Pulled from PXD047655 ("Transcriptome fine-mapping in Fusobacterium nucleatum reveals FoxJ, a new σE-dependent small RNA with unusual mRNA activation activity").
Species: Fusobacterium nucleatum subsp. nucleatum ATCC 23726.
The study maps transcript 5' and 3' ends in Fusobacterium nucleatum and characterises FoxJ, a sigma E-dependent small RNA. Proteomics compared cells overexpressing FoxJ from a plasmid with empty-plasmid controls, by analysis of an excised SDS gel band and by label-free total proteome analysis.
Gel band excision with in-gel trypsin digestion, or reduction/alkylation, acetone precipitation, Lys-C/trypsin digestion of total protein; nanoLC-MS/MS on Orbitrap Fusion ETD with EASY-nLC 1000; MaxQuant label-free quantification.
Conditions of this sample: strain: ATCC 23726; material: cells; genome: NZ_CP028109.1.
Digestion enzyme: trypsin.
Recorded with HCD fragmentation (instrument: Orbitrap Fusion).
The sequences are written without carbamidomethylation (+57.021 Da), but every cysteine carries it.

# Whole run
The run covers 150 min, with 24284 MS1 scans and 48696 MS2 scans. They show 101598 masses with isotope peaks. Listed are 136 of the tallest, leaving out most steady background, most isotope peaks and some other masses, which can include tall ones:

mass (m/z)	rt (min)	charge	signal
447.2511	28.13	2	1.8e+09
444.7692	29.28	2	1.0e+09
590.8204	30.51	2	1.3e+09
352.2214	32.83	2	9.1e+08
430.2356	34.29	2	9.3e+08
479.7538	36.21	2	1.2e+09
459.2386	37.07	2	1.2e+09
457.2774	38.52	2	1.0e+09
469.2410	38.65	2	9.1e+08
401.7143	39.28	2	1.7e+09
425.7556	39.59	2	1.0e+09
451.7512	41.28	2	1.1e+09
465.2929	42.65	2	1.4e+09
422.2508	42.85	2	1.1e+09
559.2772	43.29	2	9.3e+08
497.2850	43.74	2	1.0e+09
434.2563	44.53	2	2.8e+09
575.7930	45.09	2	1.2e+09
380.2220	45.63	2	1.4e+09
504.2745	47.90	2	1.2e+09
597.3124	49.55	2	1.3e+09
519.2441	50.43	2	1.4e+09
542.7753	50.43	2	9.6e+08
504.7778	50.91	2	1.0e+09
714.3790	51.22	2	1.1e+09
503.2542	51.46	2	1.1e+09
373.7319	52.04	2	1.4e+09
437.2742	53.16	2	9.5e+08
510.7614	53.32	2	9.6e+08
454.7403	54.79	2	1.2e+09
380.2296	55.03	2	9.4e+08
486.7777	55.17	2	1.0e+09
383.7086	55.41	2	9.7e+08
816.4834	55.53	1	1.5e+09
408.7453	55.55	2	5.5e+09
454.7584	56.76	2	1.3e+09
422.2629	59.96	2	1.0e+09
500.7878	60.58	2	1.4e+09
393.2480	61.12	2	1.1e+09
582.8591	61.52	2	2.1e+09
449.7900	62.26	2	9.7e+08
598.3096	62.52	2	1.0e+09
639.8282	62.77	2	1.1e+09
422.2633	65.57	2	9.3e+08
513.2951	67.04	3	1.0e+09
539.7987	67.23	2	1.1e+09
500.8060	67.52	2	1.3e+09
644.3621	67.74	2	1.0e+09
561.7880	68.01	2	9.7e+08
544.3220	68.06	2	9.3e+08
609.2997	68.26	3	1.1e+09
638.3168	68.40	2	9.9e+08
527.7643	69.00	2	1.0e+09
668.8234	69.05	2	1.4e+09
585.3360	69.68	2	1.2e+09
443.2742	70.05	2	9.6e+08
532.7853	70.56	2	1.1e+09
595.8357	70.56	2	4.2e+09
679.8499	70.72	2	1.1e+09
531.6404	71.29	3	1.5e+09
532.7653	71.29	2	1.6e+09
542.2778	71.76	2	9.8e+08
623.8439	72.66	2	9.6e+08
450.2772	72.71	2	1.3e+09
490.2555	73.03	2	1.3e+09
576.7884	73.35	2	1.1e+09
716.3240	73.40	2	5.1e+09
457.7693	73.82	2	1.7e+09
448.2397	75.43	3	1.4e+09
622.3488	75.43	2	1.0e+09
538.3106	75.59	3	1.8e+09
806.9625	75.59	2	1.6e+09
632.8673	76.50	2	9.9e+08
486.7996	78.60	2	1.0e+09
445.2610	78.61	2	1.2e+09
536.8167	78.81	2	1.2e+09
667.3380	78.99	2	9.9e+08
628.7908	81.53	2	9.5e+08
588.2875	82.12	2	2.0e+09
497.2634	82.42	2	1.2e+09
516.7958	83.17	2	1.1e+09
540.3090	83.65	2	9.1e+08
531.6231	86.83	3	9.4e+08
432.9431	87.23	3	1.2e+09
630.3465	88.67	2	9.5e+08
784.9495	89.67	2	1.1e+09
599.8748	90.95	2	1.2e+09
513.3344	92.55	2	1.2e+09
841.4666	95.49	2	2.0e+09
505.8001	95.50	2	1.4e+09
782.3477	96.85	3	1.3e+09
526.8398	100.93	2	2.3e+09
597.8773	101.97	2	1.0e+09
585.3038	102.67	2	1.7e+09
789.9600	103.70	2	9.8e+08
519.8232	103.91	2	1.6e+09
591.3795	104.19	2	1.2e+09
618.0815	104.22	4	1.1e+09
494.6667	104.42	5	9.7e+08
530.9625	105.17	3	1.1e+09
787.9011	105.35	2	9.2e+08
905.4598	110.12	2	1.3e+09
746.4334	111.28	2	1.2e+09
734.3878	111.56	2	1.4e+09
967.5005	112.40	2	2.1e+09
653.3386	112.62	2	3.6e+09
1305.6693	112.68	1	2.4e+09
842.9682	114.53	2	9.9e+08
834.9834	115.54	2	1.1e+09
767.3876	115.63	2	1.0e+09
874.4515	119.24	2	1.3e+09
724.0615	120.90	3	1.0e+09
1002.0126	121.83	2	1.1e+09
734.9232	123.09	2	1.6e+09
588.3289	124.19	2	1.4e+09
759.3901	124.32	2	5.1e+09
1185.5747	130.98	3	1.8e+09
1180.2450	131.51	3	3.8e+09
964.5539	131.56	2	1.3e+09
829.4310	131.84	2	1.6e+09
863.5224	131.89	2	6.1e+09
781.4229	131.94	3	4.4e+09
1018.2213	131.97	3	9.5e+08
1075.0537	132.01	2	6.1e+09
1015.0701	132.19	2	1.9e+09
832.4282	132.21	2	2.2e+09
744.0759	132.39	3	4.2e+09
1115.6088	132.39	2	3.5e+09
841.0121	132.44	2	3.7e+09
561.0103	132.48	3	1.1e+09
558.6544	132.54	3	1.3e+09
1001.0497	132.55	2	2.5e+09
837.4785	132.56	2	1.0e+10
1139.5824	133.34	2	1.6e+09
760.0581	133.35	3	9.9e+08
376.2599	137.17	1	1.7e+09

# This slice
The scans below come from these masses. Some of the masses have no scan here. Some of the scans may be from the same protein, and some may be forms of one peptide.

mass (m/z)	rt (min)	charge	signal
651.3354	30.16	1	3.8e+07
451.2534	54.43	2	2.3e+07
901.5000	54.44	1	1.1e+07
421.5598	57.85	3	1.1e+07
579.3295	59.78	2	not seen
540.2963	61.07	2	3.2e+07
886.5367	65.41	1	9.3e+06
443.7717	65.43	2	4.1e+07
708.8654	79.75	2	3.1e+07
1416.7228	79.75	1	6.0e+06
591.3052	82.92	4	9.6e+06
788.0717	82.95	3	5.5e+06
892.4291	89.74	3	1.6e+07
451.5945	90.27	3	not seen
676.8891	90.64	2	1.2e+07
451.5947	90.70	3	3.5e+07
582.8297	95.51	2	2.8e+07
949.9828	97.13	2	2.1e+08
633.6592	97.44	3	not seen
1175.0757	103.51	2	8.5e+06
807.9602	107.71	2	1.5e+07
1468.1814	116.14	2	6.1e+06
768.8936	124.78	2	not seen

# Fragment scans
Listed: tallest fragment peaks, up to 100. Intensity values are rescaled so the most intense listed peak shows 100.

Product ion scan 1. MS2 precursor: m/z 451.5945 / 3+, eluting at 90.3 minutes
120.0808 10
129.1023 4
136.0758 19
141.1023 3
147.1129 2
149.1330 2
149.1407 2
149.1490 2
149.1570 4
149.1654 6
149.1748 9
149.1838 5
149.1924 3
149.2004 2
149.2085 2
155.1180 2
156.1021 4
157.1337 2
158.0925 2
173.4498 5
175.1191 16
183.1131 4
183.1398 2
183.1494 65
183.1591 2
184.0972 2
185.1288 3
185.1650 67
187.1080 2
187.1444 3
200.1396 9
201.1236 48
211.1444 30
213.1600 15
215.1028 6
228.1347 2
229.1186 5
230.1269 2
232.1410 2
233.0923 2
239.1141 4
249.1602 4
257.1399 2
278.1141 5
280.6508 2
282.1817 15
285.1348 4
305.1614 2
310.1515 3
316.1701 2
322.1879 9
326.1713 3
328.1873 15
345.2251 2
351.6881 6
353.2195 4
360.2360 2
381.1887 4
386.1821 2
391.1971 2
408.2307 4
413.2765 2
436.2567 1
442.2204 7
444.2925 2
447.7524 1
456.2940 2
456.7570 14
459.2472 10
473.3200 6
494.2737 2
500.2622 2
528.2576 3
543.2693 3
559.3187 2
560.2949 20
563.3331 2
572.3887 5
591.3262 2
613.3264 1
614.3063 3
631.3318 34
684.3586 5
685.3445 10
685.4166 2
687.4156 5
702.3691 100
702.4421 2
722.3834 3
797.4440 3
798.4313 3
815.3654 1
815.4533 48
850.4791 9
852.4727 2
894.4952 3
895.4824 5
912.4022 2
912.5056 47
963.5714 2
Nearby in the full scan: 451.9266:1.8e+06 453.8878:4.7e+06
Identified fragments:
ion	m/z
y1	175.1191
y2	322.1879
y3	459.2472
y3++	230.1269
y4	560.2949
y4++	280.6508
y5	631.3318
y5++	316.1701
y6	702.3691
y6++	351.6881
y7	815.4533
y7++	408.2307
y8	912.5056
y8++	456.7570
b2	213.1600
b3	328.1873
y1-NH3	158.0925
y2-NH3	305.1614
y3-NH3	442.2204
y4-NH3	543.2693
y5-H2O	613.3264
y5-NH3	614.3063
y6-H2O	684.3586
y6-NH3	685.3445
y7-H2O	797.4440
y7-NH3	798.4313
y8-H2O	894.4952
y8-NH3	895.4824
y8-H2O++	447.7524
a2	185.1650
internal LA-CO	157.1337
internal IP-CO	183.1494
internal LA	185.1288
internal VD-CO	187.1080
internal DI-CO	201.1236
internal IP	211.1444
internal VD	215.1028
internal DI	229.1186
internal TH	239.1141
internal HF-CO	257.1399
internal PLA	282.1817
internal HF	285.1348
internal ATH	310.1515
internal DIP	326.1713
internal PLAA	353.2195
internal AATH	381.1887
internal THF	386.1821
internal PLAATH	591.3262
imm F	120.0808
Possible sequences:
* LVDIPLAATHFR (99%)

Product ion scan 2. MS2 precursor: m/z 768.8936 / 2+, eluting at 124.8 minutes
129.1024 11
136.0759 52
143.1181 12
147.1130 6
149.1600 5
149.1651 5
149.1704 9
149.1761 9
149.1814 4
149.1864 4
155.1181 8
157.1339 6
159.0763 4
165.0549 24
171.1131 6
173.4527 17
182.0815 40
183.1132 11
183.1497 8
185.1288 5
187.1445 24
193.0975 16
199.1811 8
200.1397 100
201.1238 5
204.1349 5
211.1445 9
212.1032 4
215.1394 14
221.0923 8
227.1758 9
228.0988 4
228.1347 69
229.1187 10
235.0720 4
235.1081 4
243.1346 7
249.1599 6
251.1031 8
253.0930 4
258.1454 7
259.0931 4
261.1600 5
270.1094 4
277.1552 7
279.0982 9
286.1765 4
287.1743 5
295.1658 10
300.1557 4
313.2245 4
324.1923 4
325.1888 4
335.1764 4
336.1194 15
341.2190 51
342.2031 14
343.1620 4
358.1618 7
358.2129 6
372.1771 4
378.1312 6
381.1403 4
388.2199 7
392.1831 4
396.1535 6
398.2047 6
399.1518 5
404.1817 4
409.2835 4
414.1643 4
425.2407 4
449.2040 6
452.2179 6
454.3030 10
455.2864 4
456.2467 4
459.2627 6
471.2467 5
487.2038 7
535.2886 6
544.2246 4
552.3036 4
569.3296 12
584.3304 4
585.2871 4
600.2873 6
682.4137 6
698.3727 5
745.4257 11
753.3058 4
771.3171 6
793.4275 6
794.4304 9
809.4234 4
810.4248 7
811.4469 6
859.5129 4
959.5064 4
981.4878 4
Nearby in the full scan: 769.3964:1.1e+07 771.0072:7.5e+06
Identified fragments:
ion	m/z
y1	182.0815
y2	295.1658
b2	228.1347
b3	341.2190
b4	454.3030
b5	569.3296
b6	682.4137
y2-H2O	277.1552
b3-NH3	324.1923
b5-NH3	552.3036
b7-NH3	794.4304
a2	200.1397
a3	313.2245
internal SGL	258.1454
internal LID	342.2031
internal DLE	358.1618
internal LEE	372.1771
internal ILID	455.2864
internal IDLE	471.2467
internal DLEE	487.2038
imm Y	136.0759
Possible sequences:
* NILIDLEEGTSGLY (99%)

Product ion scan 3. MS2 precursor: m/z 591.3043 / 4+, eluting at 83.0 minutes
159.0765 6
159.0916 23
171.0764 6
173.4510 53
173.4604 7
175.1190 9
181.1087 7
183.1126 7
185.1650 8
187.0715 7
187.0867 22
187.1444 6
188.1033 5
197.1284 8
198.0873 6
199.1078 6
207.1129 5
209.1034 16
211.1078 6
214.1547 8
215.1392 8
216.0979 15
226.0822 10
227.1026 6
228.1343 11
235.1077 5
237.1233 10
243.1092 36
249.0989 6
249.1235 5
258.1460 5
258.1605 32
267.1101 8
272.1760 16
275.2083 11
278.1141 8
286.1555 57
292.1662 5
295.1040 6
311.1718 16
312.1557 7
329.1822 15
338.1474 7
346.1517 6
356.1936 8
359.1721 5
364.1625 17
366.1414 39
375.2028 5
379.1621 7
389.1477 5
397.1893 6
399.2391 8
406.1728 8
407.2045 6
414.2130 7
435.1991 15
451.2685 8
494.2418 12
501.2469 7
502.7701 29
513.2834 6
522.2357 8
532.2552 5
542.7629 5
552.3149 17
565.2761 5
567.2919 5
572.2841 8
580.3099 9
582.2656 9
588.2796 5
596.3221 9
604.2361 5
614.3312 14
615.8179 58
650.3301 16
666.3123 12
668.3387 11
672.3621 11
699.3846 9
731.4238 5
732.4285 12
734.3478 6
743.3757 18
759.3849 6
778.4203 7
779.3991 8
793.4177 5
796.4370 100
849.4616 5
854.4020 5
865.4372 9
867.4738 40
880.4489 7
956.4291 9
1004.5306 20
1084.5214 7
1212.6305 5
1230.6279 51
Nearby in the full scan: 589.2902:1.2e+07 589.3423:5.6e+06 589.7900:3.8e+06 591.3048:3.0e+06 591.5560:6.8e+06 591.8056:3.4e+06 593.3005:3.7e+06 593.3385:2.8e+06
Identified fragments:
ion	m/z
y2	275.2083
y5	552.3149
y6	699.3846
y7	796.4370
y8	867.4738
y9	1004.5306
y9++	502.7701
y10++	567.2919
y11	1230.6279
y11++	615.8179
y12++	672.3621
y14++	793.4177
b2	286.1555
b3	399.2391
b4	513.2834
b5	614.3312
b5-H2O	596.3221
b6-H2O	759.3849
a2	258.1605
internal HA-CO	181.1087
internal NT-CO	188.1033
internal NT-H2O	198.0873
internal PE-CO	199.1078
internal HA	209.1034
internal NT	216.0979
internal PE	227.1026
internal IN	228.1343
internal NQ	243.1092
internal EH-H2O	249.0989
internal EH	267.1101
internal YN	278.1141
internal YK	292.1662
internal INT-H2O	311.1718
internal INT	329.1822
internal EHA	338.1474
internal PEH-H2O	346.1517
internal NQI	356.1936
internal PFGG	359.1721
internal PEH	364.1625
internal NTY	379.1621
internal YNQ	406.1728
internal WIN	414.2130
internal PEHA	435.1991
internal PFGGY	522.2357
internal PEHAP	532.2552
internal PFGGYK	650.3301
imm W	159.0916
Possible sequences:
* VWINTYNQIPEHAPFGGYKK (99%)

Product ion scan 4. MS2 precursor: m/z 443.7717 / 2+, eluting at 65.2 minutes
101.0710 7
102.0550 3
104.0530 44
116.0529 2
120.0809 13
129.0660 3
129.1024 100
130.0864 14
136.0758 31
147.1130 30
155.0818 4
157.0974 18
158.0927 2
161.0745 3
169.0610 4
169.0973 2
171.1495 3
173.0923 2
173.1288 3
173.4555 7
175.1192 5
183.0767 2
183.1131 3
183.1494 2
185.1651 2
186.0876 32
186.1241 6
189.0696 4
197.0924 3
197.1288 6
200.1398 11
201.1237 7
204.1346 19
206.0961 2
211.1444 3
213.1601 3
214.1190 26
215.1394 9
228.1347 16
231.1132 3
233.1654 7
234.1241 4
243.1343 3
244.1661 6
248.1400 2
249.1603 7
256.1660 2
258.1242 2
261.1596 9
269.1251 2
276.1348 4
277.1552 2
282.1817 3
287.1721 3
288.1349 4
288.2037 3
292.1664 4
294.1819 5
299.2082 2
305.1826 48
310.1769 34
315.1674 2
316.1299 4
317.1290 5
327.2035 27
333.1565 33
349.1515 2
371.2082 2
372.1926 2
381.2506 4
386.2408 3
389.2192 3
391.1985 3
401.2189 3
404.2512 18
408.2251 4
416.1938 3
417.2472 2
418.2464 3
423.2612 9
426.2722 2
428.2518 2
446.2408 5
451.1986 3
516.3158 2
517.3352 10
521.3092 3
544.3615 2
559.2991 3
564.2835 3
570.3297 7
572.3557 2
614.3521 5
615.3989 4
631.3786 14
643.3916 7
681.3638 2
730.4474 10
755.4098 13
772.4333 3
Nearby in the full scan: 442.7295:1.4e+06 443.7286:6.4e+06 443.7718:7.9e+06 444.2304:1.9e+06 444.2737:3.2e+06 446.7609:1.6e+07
Identified fragments:
ion	m/z
y1	147.1130
y2	204.1346
y3	305.1826
y4	404.2512
y5	517.3352
y6	631.3786
y7	730.4474
b2	157.0974
b3	256.1660
y1-NH3	130.0864
y2-H2O	186.1241
y3-H2O	287.1721
y4-H2O	386.2408
y6-NH3	614.3521
a2	129.1024
internal VNL	327.2035
internal VVNL	426.2722
internal NLVT	428.2518
Possible sequences:
* GVVNLVTGK (99%)
Likely interfering peptide: MGQFLYK (2+), giving b2 189.0696, y2 310.1769, b3 317.1290, y3 423.2612, y4 570.3297, y6 755.4098

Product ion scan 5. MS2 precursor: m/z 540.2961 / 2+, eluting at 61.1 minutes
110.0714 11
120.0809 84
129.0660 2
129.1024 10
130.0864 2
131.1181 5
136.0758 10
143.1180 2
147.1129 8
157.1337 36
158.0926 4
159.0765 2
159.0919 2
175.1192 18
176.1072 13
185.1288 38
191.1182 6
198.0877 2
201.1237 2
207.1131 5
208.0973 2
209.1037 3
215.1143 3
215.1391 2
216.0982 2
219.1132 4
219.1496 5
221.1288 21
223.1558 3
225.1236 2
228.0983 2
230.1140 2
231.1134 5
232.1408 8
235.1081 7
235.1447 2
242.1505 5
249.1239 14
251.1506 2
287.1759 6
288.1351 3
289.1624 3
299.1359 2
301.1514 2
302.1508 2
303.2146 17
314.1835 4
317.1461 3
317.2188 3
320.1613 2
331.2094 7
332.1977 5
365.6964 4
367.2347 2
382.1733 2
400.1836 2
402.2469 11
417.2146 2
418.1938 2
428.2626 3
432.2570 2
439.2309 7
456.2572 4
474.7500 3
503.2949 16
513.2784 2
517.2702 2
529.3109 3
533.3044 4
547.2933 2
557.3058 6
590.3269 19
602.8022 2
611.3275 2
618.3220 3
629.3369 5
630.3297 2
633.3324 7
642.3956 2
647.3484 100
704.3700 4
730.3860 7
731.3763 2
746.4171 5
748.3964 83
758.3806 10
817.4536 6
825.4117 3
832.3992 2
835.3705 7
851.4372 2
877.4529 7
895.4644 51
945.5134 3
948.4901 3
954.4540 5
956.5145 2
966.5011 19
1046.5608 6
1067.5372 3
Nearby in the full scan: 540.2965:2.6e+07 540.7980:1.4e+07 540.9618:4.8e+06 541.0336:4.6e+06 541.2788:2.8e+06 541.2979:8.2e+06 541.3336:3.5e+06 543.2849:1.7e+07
Identified fragments:
ion	m/z
y1	175.1192
y2	232.1408
y3	331.2094
y4	402.2469
y5	503.2949
y6	590.3269
y7	647.3484
y8	748.3964
y9	895.4644
y10	966.5011
b2	185.1288
b3	332.1977
y1-NH3	158.0926
y2-NH3	215.1143
y7-H2O	629.3369
y8-H2O	730.3860
y8-H2O++	365.6964
y9-H2O	877.4529
y9-H2O++	439.2309
y10-H2O	948.4901
y10-H2O++	474.7500
b3-H2O	314.1835
b8-H2O	731.3763
a2	157.1337
internal TG	159.0765
internal AF-CO	191.1182
internal AF	219.1132
internal FT-CO	221.1288
internal FT-H2O	231.1134
internal FT	249.1239
internal AFT-H2O	302.1508
internal GSTA	317.1461
internal AFT	320.1613
imm F	120.0809
Possible sequences:
* LAFTGSTAVGR (99%)
Likely interfering peptide: ERGITINTAHIEYETEKR (4+), giving y2 303.2146, y3 432.2570, b4 456.2572, y4 533.3044, b5 557.3058, y6 825.4117, y7 954.4540, b9 956.5145, y8 1067.5372

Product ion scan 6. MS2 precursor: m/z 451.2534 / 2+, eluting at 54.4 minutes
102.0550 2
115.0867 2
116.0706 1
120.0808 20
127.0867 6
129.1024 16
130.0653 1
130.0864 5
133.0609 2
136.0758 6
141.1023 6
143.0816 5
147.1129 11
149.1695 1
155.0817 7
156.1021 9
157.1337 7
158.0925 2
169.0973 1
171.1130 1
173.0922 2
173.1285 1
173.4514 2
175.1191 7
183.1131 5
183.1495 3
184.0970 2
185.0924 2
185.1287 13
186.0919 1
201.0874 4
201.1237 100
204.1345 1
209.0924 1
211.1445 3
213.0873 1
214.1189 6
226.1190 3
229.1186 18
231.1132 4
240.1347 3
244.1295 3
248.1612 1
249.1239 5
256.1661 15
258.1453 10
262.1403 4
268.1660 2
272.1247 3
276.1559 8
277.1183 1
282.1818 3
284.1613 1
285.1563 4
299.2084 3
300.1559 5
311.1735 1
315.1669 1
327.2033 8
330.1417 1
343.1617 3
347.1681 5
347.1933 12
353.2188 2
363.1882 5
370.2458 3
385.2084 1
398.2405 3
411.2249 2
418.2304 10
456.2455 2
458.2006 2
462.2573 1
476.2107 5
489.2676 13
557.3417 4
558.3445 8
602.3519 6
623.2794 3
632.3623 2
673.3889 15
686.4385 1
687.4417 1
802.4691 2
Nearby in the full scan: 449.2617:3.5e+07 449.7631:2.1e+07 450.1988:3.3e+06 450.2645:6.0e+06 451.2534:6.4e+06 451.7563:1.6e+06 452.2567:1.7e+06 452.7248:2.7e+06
Identified fragments:
ion	m/z
y1	147.1129
y2	276.1559
y3	347.1933
y4	418.2304
y5	489.2676
y6	602.3519
y7	673.3889
b2	229.1186
b3	300.1559
y1-H2O	129.1024
y1-NH3	130.0864
y2-H2O	258.1453
a2	201.1237
internal AA-CO	115.0867
internal AA	143.0816
internal IA-CO	157.1337
internal AE-CO	173.0922
internal IA	185.1287
internal AE	201.0874
internal AAA	214.1189
internal ALA	256.1661
internal AAE	272.1247
internal ALAA	327.2033
internal AAAE	343.1617
imm E	102.0550
Possible sequences:
* DIALAAAEK (99%)

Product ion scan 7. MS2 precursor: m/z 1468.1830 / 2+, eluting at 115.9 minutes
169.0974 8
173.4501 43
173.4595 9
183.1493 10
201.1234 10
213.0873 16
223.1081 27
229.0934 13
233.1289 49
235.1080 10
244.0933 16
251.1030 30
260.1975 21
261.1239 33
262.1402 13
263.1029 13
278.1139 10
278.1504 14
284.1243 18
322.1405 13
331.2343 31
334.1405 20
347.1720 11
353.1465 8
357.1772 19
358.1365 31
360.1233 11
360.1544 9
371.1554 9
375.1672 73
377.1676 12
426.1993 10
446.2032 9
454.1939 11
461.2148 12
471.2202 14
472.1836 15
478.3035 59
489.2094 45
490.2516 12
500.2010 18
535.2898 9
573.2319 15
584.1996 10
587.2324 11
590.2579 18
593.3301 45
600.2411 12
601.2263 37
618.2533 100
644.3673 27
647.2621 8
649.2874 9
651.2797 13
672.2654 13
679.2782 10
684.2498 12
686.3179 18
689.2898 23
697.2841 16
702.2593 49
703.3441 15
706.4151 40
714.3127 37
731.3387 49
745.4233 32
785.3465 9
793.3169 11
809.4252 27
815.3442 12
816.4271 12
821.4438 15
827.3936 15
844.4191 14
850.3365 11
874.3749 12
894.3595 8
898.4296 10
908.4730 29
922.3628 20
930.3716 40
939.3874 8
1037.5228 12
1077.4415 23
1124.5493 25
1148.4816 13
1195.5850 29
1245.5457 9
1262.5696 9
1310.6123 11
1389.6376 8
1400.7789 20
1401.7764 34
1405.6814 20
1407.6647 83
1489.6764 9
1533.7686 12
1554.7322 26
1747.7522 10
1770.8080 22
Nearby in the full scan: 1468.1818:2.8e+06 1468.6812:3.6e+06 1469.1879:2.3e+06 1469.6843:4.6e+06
Identified fragments:
ion	m/z
y2	260.1975
y3	331.2343
y4	478.3035
y5	593.3301
y6	706.4151
y7	821.4438
y8	908.4730
y9	1037.5228
y10	1124.5493
y11	1195.5850
y12	1310.6123
y13	1407.6647
y14	1554.7322
y16	1770.8080
b2	251.1030
b3	322.1405
b8	939.3874
b6-NH3	679.2782
b7-NH3	793.3169
b8-NH3	922.3628
a2	223.1081
internal PDA	284.1243
internal DFA	334.1405
internal NEL	357.1772
internal NNE	358.1365
internal FPD	360.1544
internal PDAS	371.1554
internal PYN	375.1672
internal APYN	446.2032
internal NNEL	471.2202
internal PYNN	489.2094
internal PDASE	500.2010
internal PDASES	587.2324
internal PYNNE	618.2533
internal PYNNEL	731.3387
Possible sequences:
* SYAPYNNELLSEFPDASESDIDFAIK (99%)

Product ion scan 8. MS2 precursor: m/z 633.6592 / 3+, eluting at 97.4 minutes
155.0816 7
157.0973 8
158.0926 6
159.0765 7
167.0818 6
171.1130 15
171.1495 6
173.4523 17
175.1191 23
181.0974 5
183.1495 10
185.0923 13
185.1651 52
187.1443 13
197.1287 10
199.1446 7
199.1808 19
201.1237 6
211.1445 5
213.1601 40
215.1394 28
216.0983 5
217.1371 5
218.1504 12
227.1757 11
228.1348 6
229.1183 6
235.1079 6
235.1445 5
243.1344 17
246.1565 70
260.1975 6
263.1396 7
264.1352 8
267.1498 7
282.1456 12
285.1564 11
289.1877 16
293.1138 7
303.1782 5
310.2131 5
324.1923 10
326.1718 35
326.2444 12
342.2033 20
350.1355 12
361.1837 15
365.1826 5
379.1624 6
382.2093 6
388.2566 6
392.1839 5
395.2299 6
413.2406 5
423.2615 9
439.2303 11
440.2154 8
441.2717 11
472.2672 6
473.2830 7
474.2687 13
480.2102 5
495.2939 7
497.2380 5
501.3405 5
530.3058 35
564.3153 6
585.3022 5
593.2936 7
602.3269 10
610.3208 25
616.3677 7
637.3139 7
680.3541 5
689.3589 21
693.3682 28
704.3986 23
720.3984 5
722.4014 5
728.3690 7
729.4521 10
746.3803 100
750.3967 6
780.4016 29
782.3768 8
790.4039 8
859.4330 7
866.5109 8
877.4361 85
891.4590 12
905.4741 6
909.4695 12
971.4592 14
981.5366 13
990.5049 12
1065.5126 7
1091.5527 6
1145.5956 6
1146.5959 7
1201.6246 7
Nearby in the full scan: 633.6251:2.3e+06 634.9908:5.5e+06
Identified fragments:
ion	m/z
y1	175.1191
y2	246.1565
y3	361.1837
y3++	181.0974
y4	474.2687
y5	602.3269
y6	689.3589
y7	746.3803
y9	990.5049
y10	1091.5527
b2	171.1130
b3	285.1564
b4	382.2093
b5	495.2939
b6	610.3208
b9	909.4695
y1-NH3	158.0926
y5-NH3	585.3022
y7-H2O	728.3690
b4-NH3	365.1826
b6-NH3	593.2936
b8-H2O	790.4039
b9-H2O	891.4590
internal PLD	326.1718
internal PTTI	413.2406
internal NPLD	440.2154
Possible sequences:
* IGNPLDPTTIMGSQIDAR (99%)
Likely interfering peptide: EIVVVYEGMPSYGGLAGR (3+), giving b2 243.1344, y3 303.1782, b3 342.2033, b4 441.2717, y5 473.2830, y6 530.3058, y7 693.3682, y8 780.4016, y11 1065.5126

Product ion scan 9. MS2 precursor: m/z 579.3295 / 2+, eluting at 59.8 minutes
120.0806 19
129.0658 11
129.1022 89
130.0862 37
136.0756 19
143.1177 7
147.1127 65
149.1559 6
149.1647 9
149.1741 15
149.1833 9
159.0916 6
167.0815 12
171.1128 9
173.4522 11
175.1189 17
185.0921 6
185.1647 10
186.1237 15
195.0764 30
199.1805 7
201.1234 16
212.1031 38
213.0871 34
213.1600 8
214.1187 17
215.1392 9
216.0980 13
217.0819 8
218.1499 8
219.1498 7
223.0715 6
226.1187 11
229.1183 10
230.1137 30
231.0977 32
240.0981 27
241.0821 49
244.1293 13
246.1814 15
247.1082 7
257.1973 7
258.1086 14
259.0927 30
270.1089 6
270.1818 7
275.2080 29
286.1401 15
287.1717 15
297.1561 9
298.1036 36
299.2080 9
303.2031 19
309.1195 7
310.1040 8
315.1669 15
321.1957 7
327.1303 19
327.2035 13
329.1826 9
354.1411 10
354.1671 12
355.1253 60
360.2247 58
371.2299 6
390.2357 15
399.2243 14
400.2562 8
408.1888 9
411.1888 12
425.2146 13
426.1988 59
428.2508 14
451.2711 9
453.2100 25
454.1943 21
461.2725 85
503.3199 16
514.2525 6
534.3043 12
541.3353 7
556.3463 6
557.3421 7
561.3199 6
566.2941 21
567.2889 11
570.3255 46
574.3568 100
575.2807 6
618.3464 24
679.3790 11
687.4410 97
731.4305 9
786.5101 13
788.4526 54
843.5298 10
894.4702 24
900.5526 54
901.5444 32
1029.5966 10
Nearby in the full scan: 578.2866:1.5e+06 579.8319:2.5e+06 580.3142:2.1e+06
Identified fragments:
ion	m/z
y1	147.1127
y2	246.1814
y3	303.2031
y4	360.2247
y5	461.2725
y6	574.3568
y7	687.4410
y8	786.5101
y9	843.5298
y10	900.5526
y11	1029.5966
b2	258.1086
y1-H2O	129.1022
y1-NH3	130.0862
y6-H2O	556.3463
b2-H2O	240.0981
b2-NH3	241.0821
b3-NH3	298.1036
b4-H2O	354.1411
b4-NH3	355.1253
b5-H2O	453.2100
b5-NH3	454.1943
b6-H2O	566.2941
b7-H2O	679.3790
b10-H2O	894.4702
a2	230.1137
precursor-H2O++	570.3255
internal VI-CO	185.1647
internal VI	213.1600
internal GGV	214.1187
internal LT	215.1392
internal TGG	216.0980
internal GVI	270.1818
internal TGGV	315.1669
internal GGVI	327.2035
internal LTGG	329.1826
Possible sequences:
* QEGGVILTGGVK (99%)

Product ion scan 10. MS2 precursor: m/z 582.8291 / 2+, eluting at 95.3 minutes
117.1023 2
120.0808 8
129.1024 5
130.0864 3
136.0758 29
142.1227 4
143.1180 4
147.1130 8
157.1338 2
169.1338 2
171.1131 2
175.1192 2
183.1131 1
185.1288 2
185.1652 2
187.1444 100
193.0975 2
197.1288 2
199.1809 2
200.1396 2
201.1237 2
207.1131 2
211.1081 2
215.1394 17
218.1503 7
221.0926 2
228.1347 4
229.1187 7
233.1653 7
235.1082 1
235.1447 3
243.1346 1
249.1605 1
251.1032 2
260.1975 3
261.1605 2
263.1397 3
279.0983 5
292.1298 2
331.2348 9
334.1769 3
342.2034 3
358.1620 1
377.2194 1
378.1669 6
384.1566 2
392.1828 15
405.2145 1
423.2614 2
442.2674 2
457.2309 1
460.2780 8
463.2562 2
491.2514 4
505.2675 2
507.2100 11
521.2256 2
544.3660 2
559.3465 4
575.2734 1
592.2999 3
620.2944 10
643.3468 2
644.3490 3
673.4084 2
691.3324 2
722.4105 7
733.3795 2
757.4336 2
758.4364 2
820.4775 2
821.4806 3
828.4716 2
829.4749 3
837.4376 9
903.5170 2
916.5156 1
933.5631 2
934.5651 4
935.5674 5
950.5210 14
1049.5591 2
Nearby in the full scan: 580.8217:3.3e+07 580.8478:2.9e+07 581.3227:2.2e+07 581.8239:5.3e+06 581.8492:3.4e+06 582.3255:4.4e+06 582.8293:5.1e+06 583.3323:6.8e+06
Identified fragments:
ion	m/z
y1	147.1130
y2	218.1503
y3	331.2348
y4	460.2780
y5	559.3465
y6	722.4105
y7	837.4376
y8	950.5210
b2	215.1394
y1-H2O	129.1024
y1-NH3	130.0864
y2-H2O	200.1396
y2-NH3	201.1237
y4-H2O	442.2674
b2-H2O	197.1288
a2	187.1444
internal IA-CO	157.1338
internal IA	185.1288
internal LD	229.1187
internal YV-CO	235.1447
internal EI	243.1346
internal DY-CO	251.1032
internal YV	263.1397
internal DY	279.0983
internal ILD	342.2034
internal DYV	378.1669
internal LDY	392.1828
internal LDYV	491.2514
internal ILDY	505.2675
internal DYVE	507.2100
imm Y	136.0758
Possible sequences:
* TILDYVEIAK (99%)

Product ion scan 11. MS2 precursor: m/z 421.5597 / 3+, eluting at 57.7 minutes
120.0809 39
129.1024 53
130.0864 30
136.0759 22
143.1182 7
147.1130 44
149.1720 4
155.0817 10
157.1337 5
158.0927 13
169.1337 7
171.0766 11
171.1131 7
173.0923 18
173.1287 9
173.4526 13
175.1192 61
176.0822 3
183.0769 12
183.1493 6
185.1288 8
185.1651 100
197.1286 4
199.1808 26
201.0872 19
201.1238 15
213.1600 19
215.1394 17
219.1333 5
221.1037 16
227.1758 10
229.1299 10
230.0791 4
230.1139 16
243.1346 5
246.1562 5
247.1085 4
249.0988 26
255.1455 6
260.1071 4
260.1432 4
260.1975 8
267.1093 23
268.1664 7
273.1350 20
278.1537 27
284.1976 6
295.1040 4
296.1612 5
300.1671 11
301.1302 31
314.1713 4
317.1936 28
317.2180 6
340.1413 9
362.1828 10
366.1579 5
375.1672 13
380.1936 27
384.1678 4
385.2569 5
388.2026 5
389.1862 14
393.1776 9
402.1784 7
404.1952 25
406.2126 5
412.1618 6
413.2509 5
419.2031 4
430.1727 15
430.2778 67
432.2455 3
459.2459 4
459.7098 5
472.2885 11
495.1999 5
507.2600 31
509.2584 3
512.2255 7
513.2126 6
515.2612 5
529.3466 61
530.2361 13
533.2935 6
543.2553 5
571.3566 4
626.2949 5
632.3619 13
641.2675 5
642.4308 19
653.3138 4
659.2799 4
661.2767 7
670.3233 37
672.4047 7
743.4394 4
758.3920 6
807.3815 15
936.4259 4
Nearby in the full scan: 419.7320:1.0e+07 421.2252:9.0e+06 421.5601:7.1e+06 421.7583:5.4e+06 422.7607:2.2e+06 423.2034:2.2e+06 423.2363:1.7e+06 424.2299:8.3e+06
Identified fragments:
ion	m/z
y1	147.1130
y2	278.1537
y3	406.2126
y4	507.2600
y5	670.3233
y6	807.3815
y6++	404.1952
y7	936.4259
b2	213.1600
y1-H2O	129.1024
y1-NH3	130.0864
y2-H2O	260.1432
y3-H2O	388.2026
y3-NH3	389.1862
y7-H2O++	459.7098
a2	185.1651
internal LEH-H2O	362.1828
internal YTQ-H2O	375.1672
internal LEH	380.1936
internal HYT-H2O	384.1678
internal YTQ	393.1776
internal HYT	402.1784
internal EHY-H2O	412.1618
internal EHY	430.1727
internal HYTQ	530.2361
internal LEHY	543.2553
imm Y	136.0759
Possible sequences:
* VILEHYTQMK as its M+1 isotope (99%)

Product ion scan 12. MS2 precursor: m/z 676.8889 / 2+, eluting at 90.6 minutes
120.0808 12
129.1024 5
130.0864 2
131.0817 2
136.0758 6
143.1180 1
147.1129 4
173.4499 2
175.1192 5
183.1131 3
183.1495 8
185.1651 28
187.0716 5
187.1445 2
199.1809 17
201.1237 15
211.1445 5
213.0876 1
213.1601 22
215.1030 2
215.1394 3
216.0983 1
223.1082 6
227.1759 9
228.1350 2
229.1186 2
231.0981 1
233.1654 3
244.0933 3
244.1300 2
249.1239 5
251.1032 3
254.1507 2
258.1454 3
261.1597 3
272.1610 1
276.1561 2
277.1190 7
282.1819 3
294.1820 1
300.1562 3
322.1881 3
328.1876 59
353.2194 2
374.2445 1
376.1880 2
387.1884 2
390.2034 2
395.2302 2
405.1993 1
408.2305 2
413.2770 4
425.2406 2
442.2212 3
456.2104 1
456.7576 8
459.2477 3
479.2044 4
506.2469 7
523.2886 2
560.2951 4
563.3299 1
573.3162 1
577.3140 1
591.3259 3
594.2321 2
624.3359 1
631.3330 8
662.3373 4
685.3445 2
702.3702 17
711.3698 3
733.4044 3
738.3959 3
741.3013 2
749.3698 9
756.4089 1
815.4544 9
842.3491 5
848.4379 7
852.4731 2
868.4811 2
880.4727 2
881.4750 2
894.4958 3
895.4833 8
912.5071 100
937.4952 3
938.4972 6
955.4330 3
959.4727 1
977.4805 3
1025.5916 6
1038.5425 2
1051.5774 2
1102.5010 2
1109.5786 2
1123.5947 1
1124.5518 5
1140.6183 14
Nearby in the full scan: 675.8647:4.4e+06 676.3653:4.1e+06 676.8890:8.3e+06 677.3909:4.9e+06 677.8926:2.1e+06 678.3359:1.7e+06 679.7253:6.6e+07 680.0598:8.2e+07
Same neutral mass as scan 1, in a different charge state and at about the same time. The peaks in common include scan 1's y3, y4, y5, y6, y7, y7++, y8 and y8++.
Identified fragments:
ion	m/z
y1	175.1192
y2	322.1881
y3	459.2477
y4	560.2951
y5	631.3330
y6	702.3702
y7	815.4544
y7++	408.2305
y8	912.5071
y8++	456.7576
y9	1025.5916
y10	1140.6183
b2	213.1601
b3	328.1876
y3-NH3	442.2212
y6-NH3	685.3445
y8-H2O	894.4958
y8-NH3	895.4833
y10-NH3	1123.5947
a2	185.1651
internal IP-CO	183.1495
internal DI-CO	201.1237
internal IP	211.1445
internal VD	215.1030
internal DI	229.1186
internal AAT	244.1300
internal PLA	282.1819
internal PLAA	353.2194
internal VDIP	425.2406
internal PLAATH	591.3259
imm F	120.0808
Possible sequences:
* LVDIPLAATHFR (99%)

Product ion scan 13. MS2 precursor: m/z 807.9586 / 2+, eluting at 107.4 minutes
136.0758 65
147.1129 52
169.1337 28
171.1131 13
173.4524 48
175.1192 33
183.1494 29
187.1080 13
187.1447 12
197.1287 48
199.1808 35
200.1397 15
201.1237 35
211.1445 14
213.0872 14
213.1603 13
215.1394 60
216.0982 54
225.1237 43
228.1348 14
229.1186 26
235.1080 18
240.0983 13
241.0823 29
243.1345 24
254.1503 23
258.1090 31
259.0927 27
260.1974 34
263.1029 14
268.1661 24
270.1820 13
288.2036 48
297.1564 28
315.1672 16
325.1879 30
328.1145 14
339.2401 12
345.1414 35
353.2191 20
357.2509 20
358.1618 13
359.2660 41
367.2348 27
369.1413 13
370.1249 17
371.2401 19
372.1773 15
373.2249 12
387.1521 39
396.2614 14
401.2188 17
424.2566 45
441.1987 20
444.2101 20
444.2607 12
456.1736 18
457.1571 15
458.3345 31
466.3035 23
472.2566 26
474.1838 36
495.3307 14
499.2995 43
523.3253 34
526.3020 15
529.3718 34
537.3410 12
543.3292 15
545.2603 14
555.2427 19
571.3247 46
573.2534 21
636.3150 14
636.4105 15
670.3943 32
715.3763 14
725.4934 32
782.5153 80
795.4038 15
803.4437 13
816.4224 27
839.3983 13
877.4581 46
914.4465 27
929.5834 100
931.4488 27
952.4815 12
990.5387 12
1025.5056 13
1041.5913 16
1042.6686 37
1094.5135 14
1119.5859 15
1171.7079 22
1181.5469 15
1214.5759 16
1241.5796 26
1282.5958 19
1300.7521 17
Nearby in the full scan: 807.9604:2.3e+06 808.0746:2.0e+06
Identified fragments:
ion	m/z
y1	147.1129
y2	260.1974
y3	359.2660
y4	458.3345
y5	529.3718
y7	725.4934
y8	782.5153
y9	929.5834
y10	1042.6686
y11	1171.7079
y12	1300.7521
b2	187.1080
b3	315.1672
b4	444.2101
b5	573.2534
b3-H2O	297.1564
b5-H2O	555.2427
a5	545.2603
internal GPV	254.1503
internal PVA	268.1661
internal VAV	270.1820
internal GPVA	325.1879
internal SQE	345.1414
internal PVAV	367.2348
internal QEE-H2O	369.1413
internal EEI	372.1773
internal QEE	387.1521
internal FGPV	401.2188
internal PVAVV	466.3035
internal SQEE	474.1838
Possible sequences:
* VSQEEIFGPVAVVIK (99%)

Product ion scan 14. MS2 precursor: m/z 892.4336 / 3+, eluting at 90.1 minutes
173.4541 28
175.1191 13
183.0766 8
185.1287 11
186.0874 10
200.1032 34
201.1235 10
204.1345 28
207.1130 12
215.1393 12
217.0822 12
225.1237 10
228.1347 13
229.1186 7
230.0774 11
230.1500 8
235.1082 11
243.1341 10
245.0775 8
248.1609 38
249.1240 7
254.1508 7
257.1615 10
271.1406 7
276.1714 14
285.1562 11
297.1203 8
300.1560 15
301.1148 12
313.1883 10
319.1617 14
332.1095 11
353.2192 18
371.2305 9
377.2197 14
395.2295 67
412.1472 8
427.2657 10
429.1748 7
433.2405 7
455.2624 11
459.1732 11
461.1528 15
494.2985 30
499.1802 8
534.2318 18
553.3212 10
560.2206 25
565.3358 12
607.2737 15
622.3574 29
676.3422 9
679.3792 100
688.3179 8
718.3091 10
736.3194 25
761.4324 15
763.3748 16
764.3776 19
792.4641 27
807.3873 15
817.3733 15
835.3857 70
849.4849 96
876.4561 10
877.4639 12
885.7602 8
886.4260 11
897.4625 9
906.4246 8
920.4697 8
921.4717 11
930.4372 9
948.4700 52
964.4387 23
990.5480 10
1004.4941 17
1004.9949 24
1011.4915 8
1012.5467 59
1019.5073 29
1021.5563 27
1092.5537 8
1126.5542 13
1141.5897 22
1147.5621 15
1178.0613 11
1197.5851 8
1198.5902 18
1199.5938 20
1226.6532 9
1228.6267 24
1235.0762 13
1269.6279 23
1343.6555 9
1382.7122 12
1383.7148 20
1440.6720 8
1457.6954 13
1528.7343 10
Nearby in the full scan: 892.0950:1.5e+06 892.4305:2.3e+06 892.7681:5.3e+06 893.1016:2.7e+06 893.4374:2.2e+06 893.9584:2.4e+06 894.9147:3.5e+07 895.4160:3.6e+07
Identified fragments:
ion	m/z
y2	248.1609
y3	395.2295
y4	494.2985
y5	565.3358
y6	622.3574
y7	679.3792
y8	792.4641
y9	849.4849
y10	1012.5467
y11	1141.5897
y12	1228.6267
y13	1343.6555
y14	1457.6954
y15	1528.7343
b2	276.1714
b3	377.2197
b5	607.2737
b6	736.3194
b7	835.3857
b8	948.4700
b9	1019.5073
b10	1147.5621
y2-H2O	230.1500
y14-NH3	1440.6720
b6-H2O	718.3091
b7-H2O	817.3733
a7	807.3873
a8	920.4697
precursor-H2O+++	886.4260
internal IA	185.1287
internal AN	186.0874
internal AQ	200.1032
internal EV-CO	201.1235
internal TD	217.0822
internal GLG	228.1347
internal EV	229.1186
internal ND	230.0774
internal DE	245.0775
internal FT	249.1240
internal AQA	271.1406
internal GLGG	285.1562
internal AND	301.1148
internal IAQ	313.1883
internal TDD	332.1095
internal QAND	429.1748
internal DDEV	459.1732
internal TDDE	461.1528
Possible sequences:
* FKTDDEVIAQANDSEYGLGGAVFTK (99%)

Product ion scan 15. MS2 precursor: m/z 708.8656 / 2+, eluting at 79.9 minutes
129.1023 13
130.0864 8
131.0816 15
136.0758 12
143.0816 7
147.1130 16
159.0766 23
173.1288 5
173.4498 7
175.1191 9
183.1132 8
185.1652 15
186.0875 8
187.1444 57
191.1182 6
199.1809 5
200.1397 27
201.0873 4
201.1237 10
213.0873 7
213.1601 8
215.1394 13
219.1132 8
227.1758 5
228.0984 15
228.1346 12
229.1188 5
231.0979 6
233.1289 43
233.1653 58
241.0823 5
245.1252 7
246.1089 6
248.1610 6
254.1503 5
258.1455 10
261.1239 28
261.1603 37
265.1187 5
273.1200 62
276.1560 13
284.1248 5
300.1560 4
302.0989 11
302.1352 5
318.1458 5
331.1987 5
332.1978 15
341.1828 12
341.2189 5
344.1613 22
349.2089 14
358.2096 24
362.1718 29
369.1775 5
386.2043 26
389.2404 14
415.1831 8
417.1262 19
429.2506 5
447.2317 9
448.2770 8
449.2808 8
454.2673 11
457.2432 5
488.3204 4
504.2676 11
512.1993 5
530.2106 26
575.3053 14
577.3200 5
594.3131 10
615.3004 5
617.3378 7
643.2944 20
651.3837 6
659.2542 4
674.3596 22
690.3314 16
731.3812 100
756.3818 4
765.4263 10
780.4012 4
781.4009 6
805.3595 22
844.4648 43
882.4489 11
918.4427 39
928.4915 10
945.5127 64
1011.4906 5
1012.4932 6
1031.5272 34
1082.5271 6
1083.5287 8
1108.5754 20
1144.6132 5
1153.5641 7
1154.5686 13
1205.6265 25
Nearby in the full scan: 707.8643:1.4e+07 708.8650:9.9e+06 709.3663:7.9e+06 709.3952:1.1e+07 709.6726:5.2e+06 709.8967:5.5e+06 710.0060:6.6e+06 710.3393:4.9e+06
Identified fragments:
ion	m/z
y1	147.1130
y2	276.1560
y3	389.2404
y4	504.2676
y5	575.3053
y6	690.3314
y7	805.3595
y8	918.4427
y9	1031.5272
y10	1144.6132
b2	159.0766
b3	273.1200
b4	386.2043
y1-H2O	129.1023
y1-NH3	130.0864
y2-H2O	258.1455
b4-NH3	369.1775
a2	131.0816
a3	245.1252
a4	358.2096
internal ADI	300.1560
internal DDA	302.0989
internal NII	341.2189
internal LDDA	415.1831
internal DDAD	417.1262
Possible sequences:
* SANIILDDADIEK (99%)
Likely interfering peptide: VLPYTIGGGIGQSR (2+), giving y1 175.1191, b2 213.1601, y4 447.2317, y6 617.3378, y7 674.3596, y8 731.3812, y9 844.4648, y10 945.5127, y11 1108.5754, y12 1205.6265

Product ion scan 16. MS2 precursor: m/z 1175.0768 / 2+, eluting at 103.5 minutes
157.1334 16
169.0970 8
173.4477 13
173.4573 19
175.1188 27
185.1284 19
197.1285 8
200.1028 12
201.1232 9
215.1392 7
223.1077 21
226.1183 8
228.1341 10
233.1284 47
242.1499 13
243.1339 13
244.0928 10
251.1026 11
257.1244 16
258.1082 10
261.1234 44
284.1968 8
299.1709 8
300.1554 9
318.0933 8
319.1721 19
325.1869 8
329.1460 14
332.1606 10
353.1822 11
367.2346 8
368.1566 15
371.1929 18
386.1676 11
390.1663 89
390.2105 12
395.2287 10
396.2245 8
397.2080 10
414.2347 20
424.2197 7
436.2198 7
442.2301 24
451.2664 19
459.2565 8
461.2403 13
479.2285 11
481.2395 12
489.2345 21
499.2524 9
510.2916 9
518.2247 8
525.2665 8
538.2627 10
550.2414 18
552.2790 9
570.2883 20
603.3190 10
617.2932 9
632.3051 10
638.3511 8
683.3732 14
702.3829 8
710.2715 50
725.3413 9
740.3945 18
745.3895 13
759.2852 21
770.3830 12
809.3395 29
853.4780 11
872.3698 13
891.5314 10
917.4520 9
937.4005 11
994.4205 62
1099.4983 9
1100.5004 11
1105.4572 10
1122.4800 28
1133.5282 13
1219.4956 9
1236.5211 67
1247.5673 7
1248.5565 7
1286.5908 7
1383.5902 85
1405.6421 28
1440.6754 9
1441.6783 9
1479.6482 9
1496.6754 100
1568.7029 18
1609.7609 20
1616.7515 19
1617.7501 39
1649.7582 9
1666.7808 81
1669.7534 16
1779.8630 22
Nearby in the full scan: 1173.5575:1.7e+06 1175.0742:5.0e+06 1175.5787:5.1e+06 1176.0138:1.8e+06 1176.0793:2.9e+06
Identified fragments:
ion	m/z
y1	175.1188
y3	319.1721
y4	390.2105
y5	550.2414
y6	710.2715
y7	809.3395
y8	937.4005
y9	994.4205
y10	1122.4800
y11	1236.5211
y12	1383.5902
y13	1496.6754
y14	1609.7609
y15	1666.7808
y16	1779.8630
b2	185.1284
b4	371.1929
b5	442.2301
b6	570.2883
b7	683.3732
b8	740.3945
b9	853.4780
y10-NH3	1105.4572
y11-NH3	1219.4956
y13-NH3	1479.6482
y15-NH3	1649.7582
b4-H2O	353.1822
b5-H2O	424.2197
b6-H2O	552.2790
a2	157.1334
a5	414.2347
internal AQ	200.1028
internal LE-CO	215.1392
internal QV	228.1341
internal QL	242.1499
internal LE	243.1339
internal GAQ	257.1244
internal EGA	258.1082
internal LGI	284.1968
internal QLG	299.1709
internal LEG	300.1554
internal EGAQ	386.1676
Possible sequences:
* ALEGAQLGILFNQGQVCCAGSR (98%)

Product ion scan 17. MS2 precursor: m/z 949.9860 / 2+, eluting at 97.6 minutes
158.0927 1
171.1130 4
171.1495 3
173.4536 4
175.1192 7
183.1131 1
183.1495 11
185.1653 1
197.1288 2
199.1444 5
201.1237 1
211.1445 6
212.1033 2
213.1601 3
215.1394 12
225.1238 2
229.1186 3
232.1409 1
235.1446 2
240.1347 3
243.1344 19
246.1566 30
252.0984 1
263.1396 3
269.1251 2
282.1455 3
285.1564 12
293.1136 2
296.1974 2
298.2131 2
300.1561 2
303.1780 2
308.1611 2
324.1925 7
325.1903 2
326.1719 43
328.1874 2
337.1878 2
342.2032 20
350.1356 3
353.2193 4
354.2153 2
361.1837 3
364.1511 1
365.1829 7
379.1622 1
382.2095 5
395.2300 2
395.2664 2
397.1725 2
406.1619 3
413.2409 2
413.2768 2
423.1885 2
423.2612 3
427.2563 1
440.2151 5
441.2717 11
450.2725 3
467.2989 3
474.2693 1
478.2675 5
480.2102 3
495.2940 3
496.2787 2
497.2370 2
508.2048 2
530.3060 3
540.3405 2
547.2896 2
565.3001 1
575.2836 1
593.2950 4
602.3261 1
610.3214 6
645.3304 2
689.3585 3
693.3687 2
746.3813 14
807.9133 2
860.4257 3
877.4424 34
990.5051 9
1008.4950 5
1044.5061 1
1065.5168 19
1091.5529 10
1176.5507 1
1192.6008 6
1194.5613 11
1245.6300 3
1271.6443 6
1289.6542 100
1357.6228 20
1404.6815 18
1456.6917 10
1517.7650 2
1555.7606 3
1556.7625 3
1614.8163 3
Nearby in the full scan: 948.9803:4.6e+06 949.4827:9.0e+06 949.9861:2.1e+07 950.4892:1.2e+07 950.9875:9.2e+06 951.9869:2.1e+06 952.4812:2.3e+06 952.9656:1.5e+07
The same neutral mass as scan 8, in a different charge state and at about the same time. Recurring here: that scan's y2, y3, y4, y5, y6, y7, y9 and y10.
Identified fragments:
ion	m/z
y1	175.1192
y2	246.1566
y3	361.1837
y4	474.2693
y5	602.3261
y6	689.3585
y7	746.3813
y9	990.5051
y10	1091.5529
y11	1192.6008
y12	1289.6542
y12++	645.3304
y13	1404.6815
y14	1517.7650
y15	1614.8163
y15++	807.9133
b2	171.1130
b3	285.1564
b4	382.2095
b5	495.2940
b6	610.3214
y1-NH3	158.0927
y12-H2O	1271.6443
b4-NH3	365.1829
b5-NH3	478.2675
b6-NH3	593.2950
a4	354.2153
a5	467.2989
internal PL-CO	183.1495
internal TI-H2O	197.1288
internal LD-CO	201.1237
internal PL	211.1445
internal NP	212.1033
internal TI	215.1394
internal LD	229.1186
internal GNP	269.1251
internal PTT-H2O	282.1455
internal PTT	300.1561
internal NPL	325.1903
internal PLD	326.1719
internal PTTI	413.2409
internal NPLD	440.2151
Possible sequences:
* IGNPLDPTTIMGSQIDAR (99%)

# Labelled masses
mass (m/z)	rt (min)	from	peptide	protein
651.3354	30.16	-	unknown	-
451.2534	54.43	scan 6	DIALAAAEK	aldA
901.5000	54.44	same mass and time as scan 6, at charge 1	DIALAAAEK	aldA
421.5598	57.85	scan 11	VILEHYTQMK as its M+1 isotope	aldA
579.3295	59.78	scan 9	QEGGVILTGGVK	aldA
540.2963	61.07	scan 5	LAFTGSTAVGR	aldA
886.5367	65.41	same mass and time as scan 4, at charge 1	GVVNLVTGK	aldA
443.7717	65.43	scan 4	GVVNLVTGK	aldA
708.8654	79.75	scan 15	SANIILDDADIEK	aldA
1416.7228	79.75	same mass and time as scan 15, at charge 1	SANIILDDADIEK	aldA
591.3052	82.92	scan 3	VWINTYNQIPEHAPFGGYKK	aldA
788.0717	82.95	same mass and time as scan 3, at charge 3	VWINTYNQIPEHAPFGGYKK	aldA
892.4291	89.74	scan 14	FKTDDEVIAQANDSEYGLGGAVFTK	aldA
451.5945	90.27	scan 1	LVDIPLAATHFR	aldA
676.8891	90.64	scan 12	LVDIPLAATHFR	aldA
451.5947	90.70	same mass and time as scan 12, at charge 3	LVDIPLAATHFR	aldA
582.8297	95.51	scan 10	TILDYVEIAK	aldA
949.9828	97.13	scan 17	IGNPLDPTTIMGSQIDAR	aldA
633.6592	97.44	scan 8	IGNPLDPTTIMGSQIDAR	aldA
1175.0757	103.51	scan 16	ALEGAQLGILFNQGQVCCAGSR	aldA
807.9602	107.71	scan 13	VSQEEIFGPVAVVIK	aldA
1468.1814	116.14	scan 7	SYAPYNNELLSEFPDASESDIDFAIK	aldA
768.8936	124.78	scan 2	NILIDLEEGTSGLY	aldA

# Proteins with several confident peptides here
- Scans 1, 2, 3, 4, 5, 6, 7, 8, 9, 10, 11, 12, 13, 14, 15, 16 and 17: 15 peptides of Aldehyde dehydrogenase (NAD) family protein (aldA, D5RD92). These scans cover residues 28-53, 105-116, 201-209, 226-245, 257-291, 315-332, 336-357, 383-422, 439-458 and 468-491 of its 491 residues.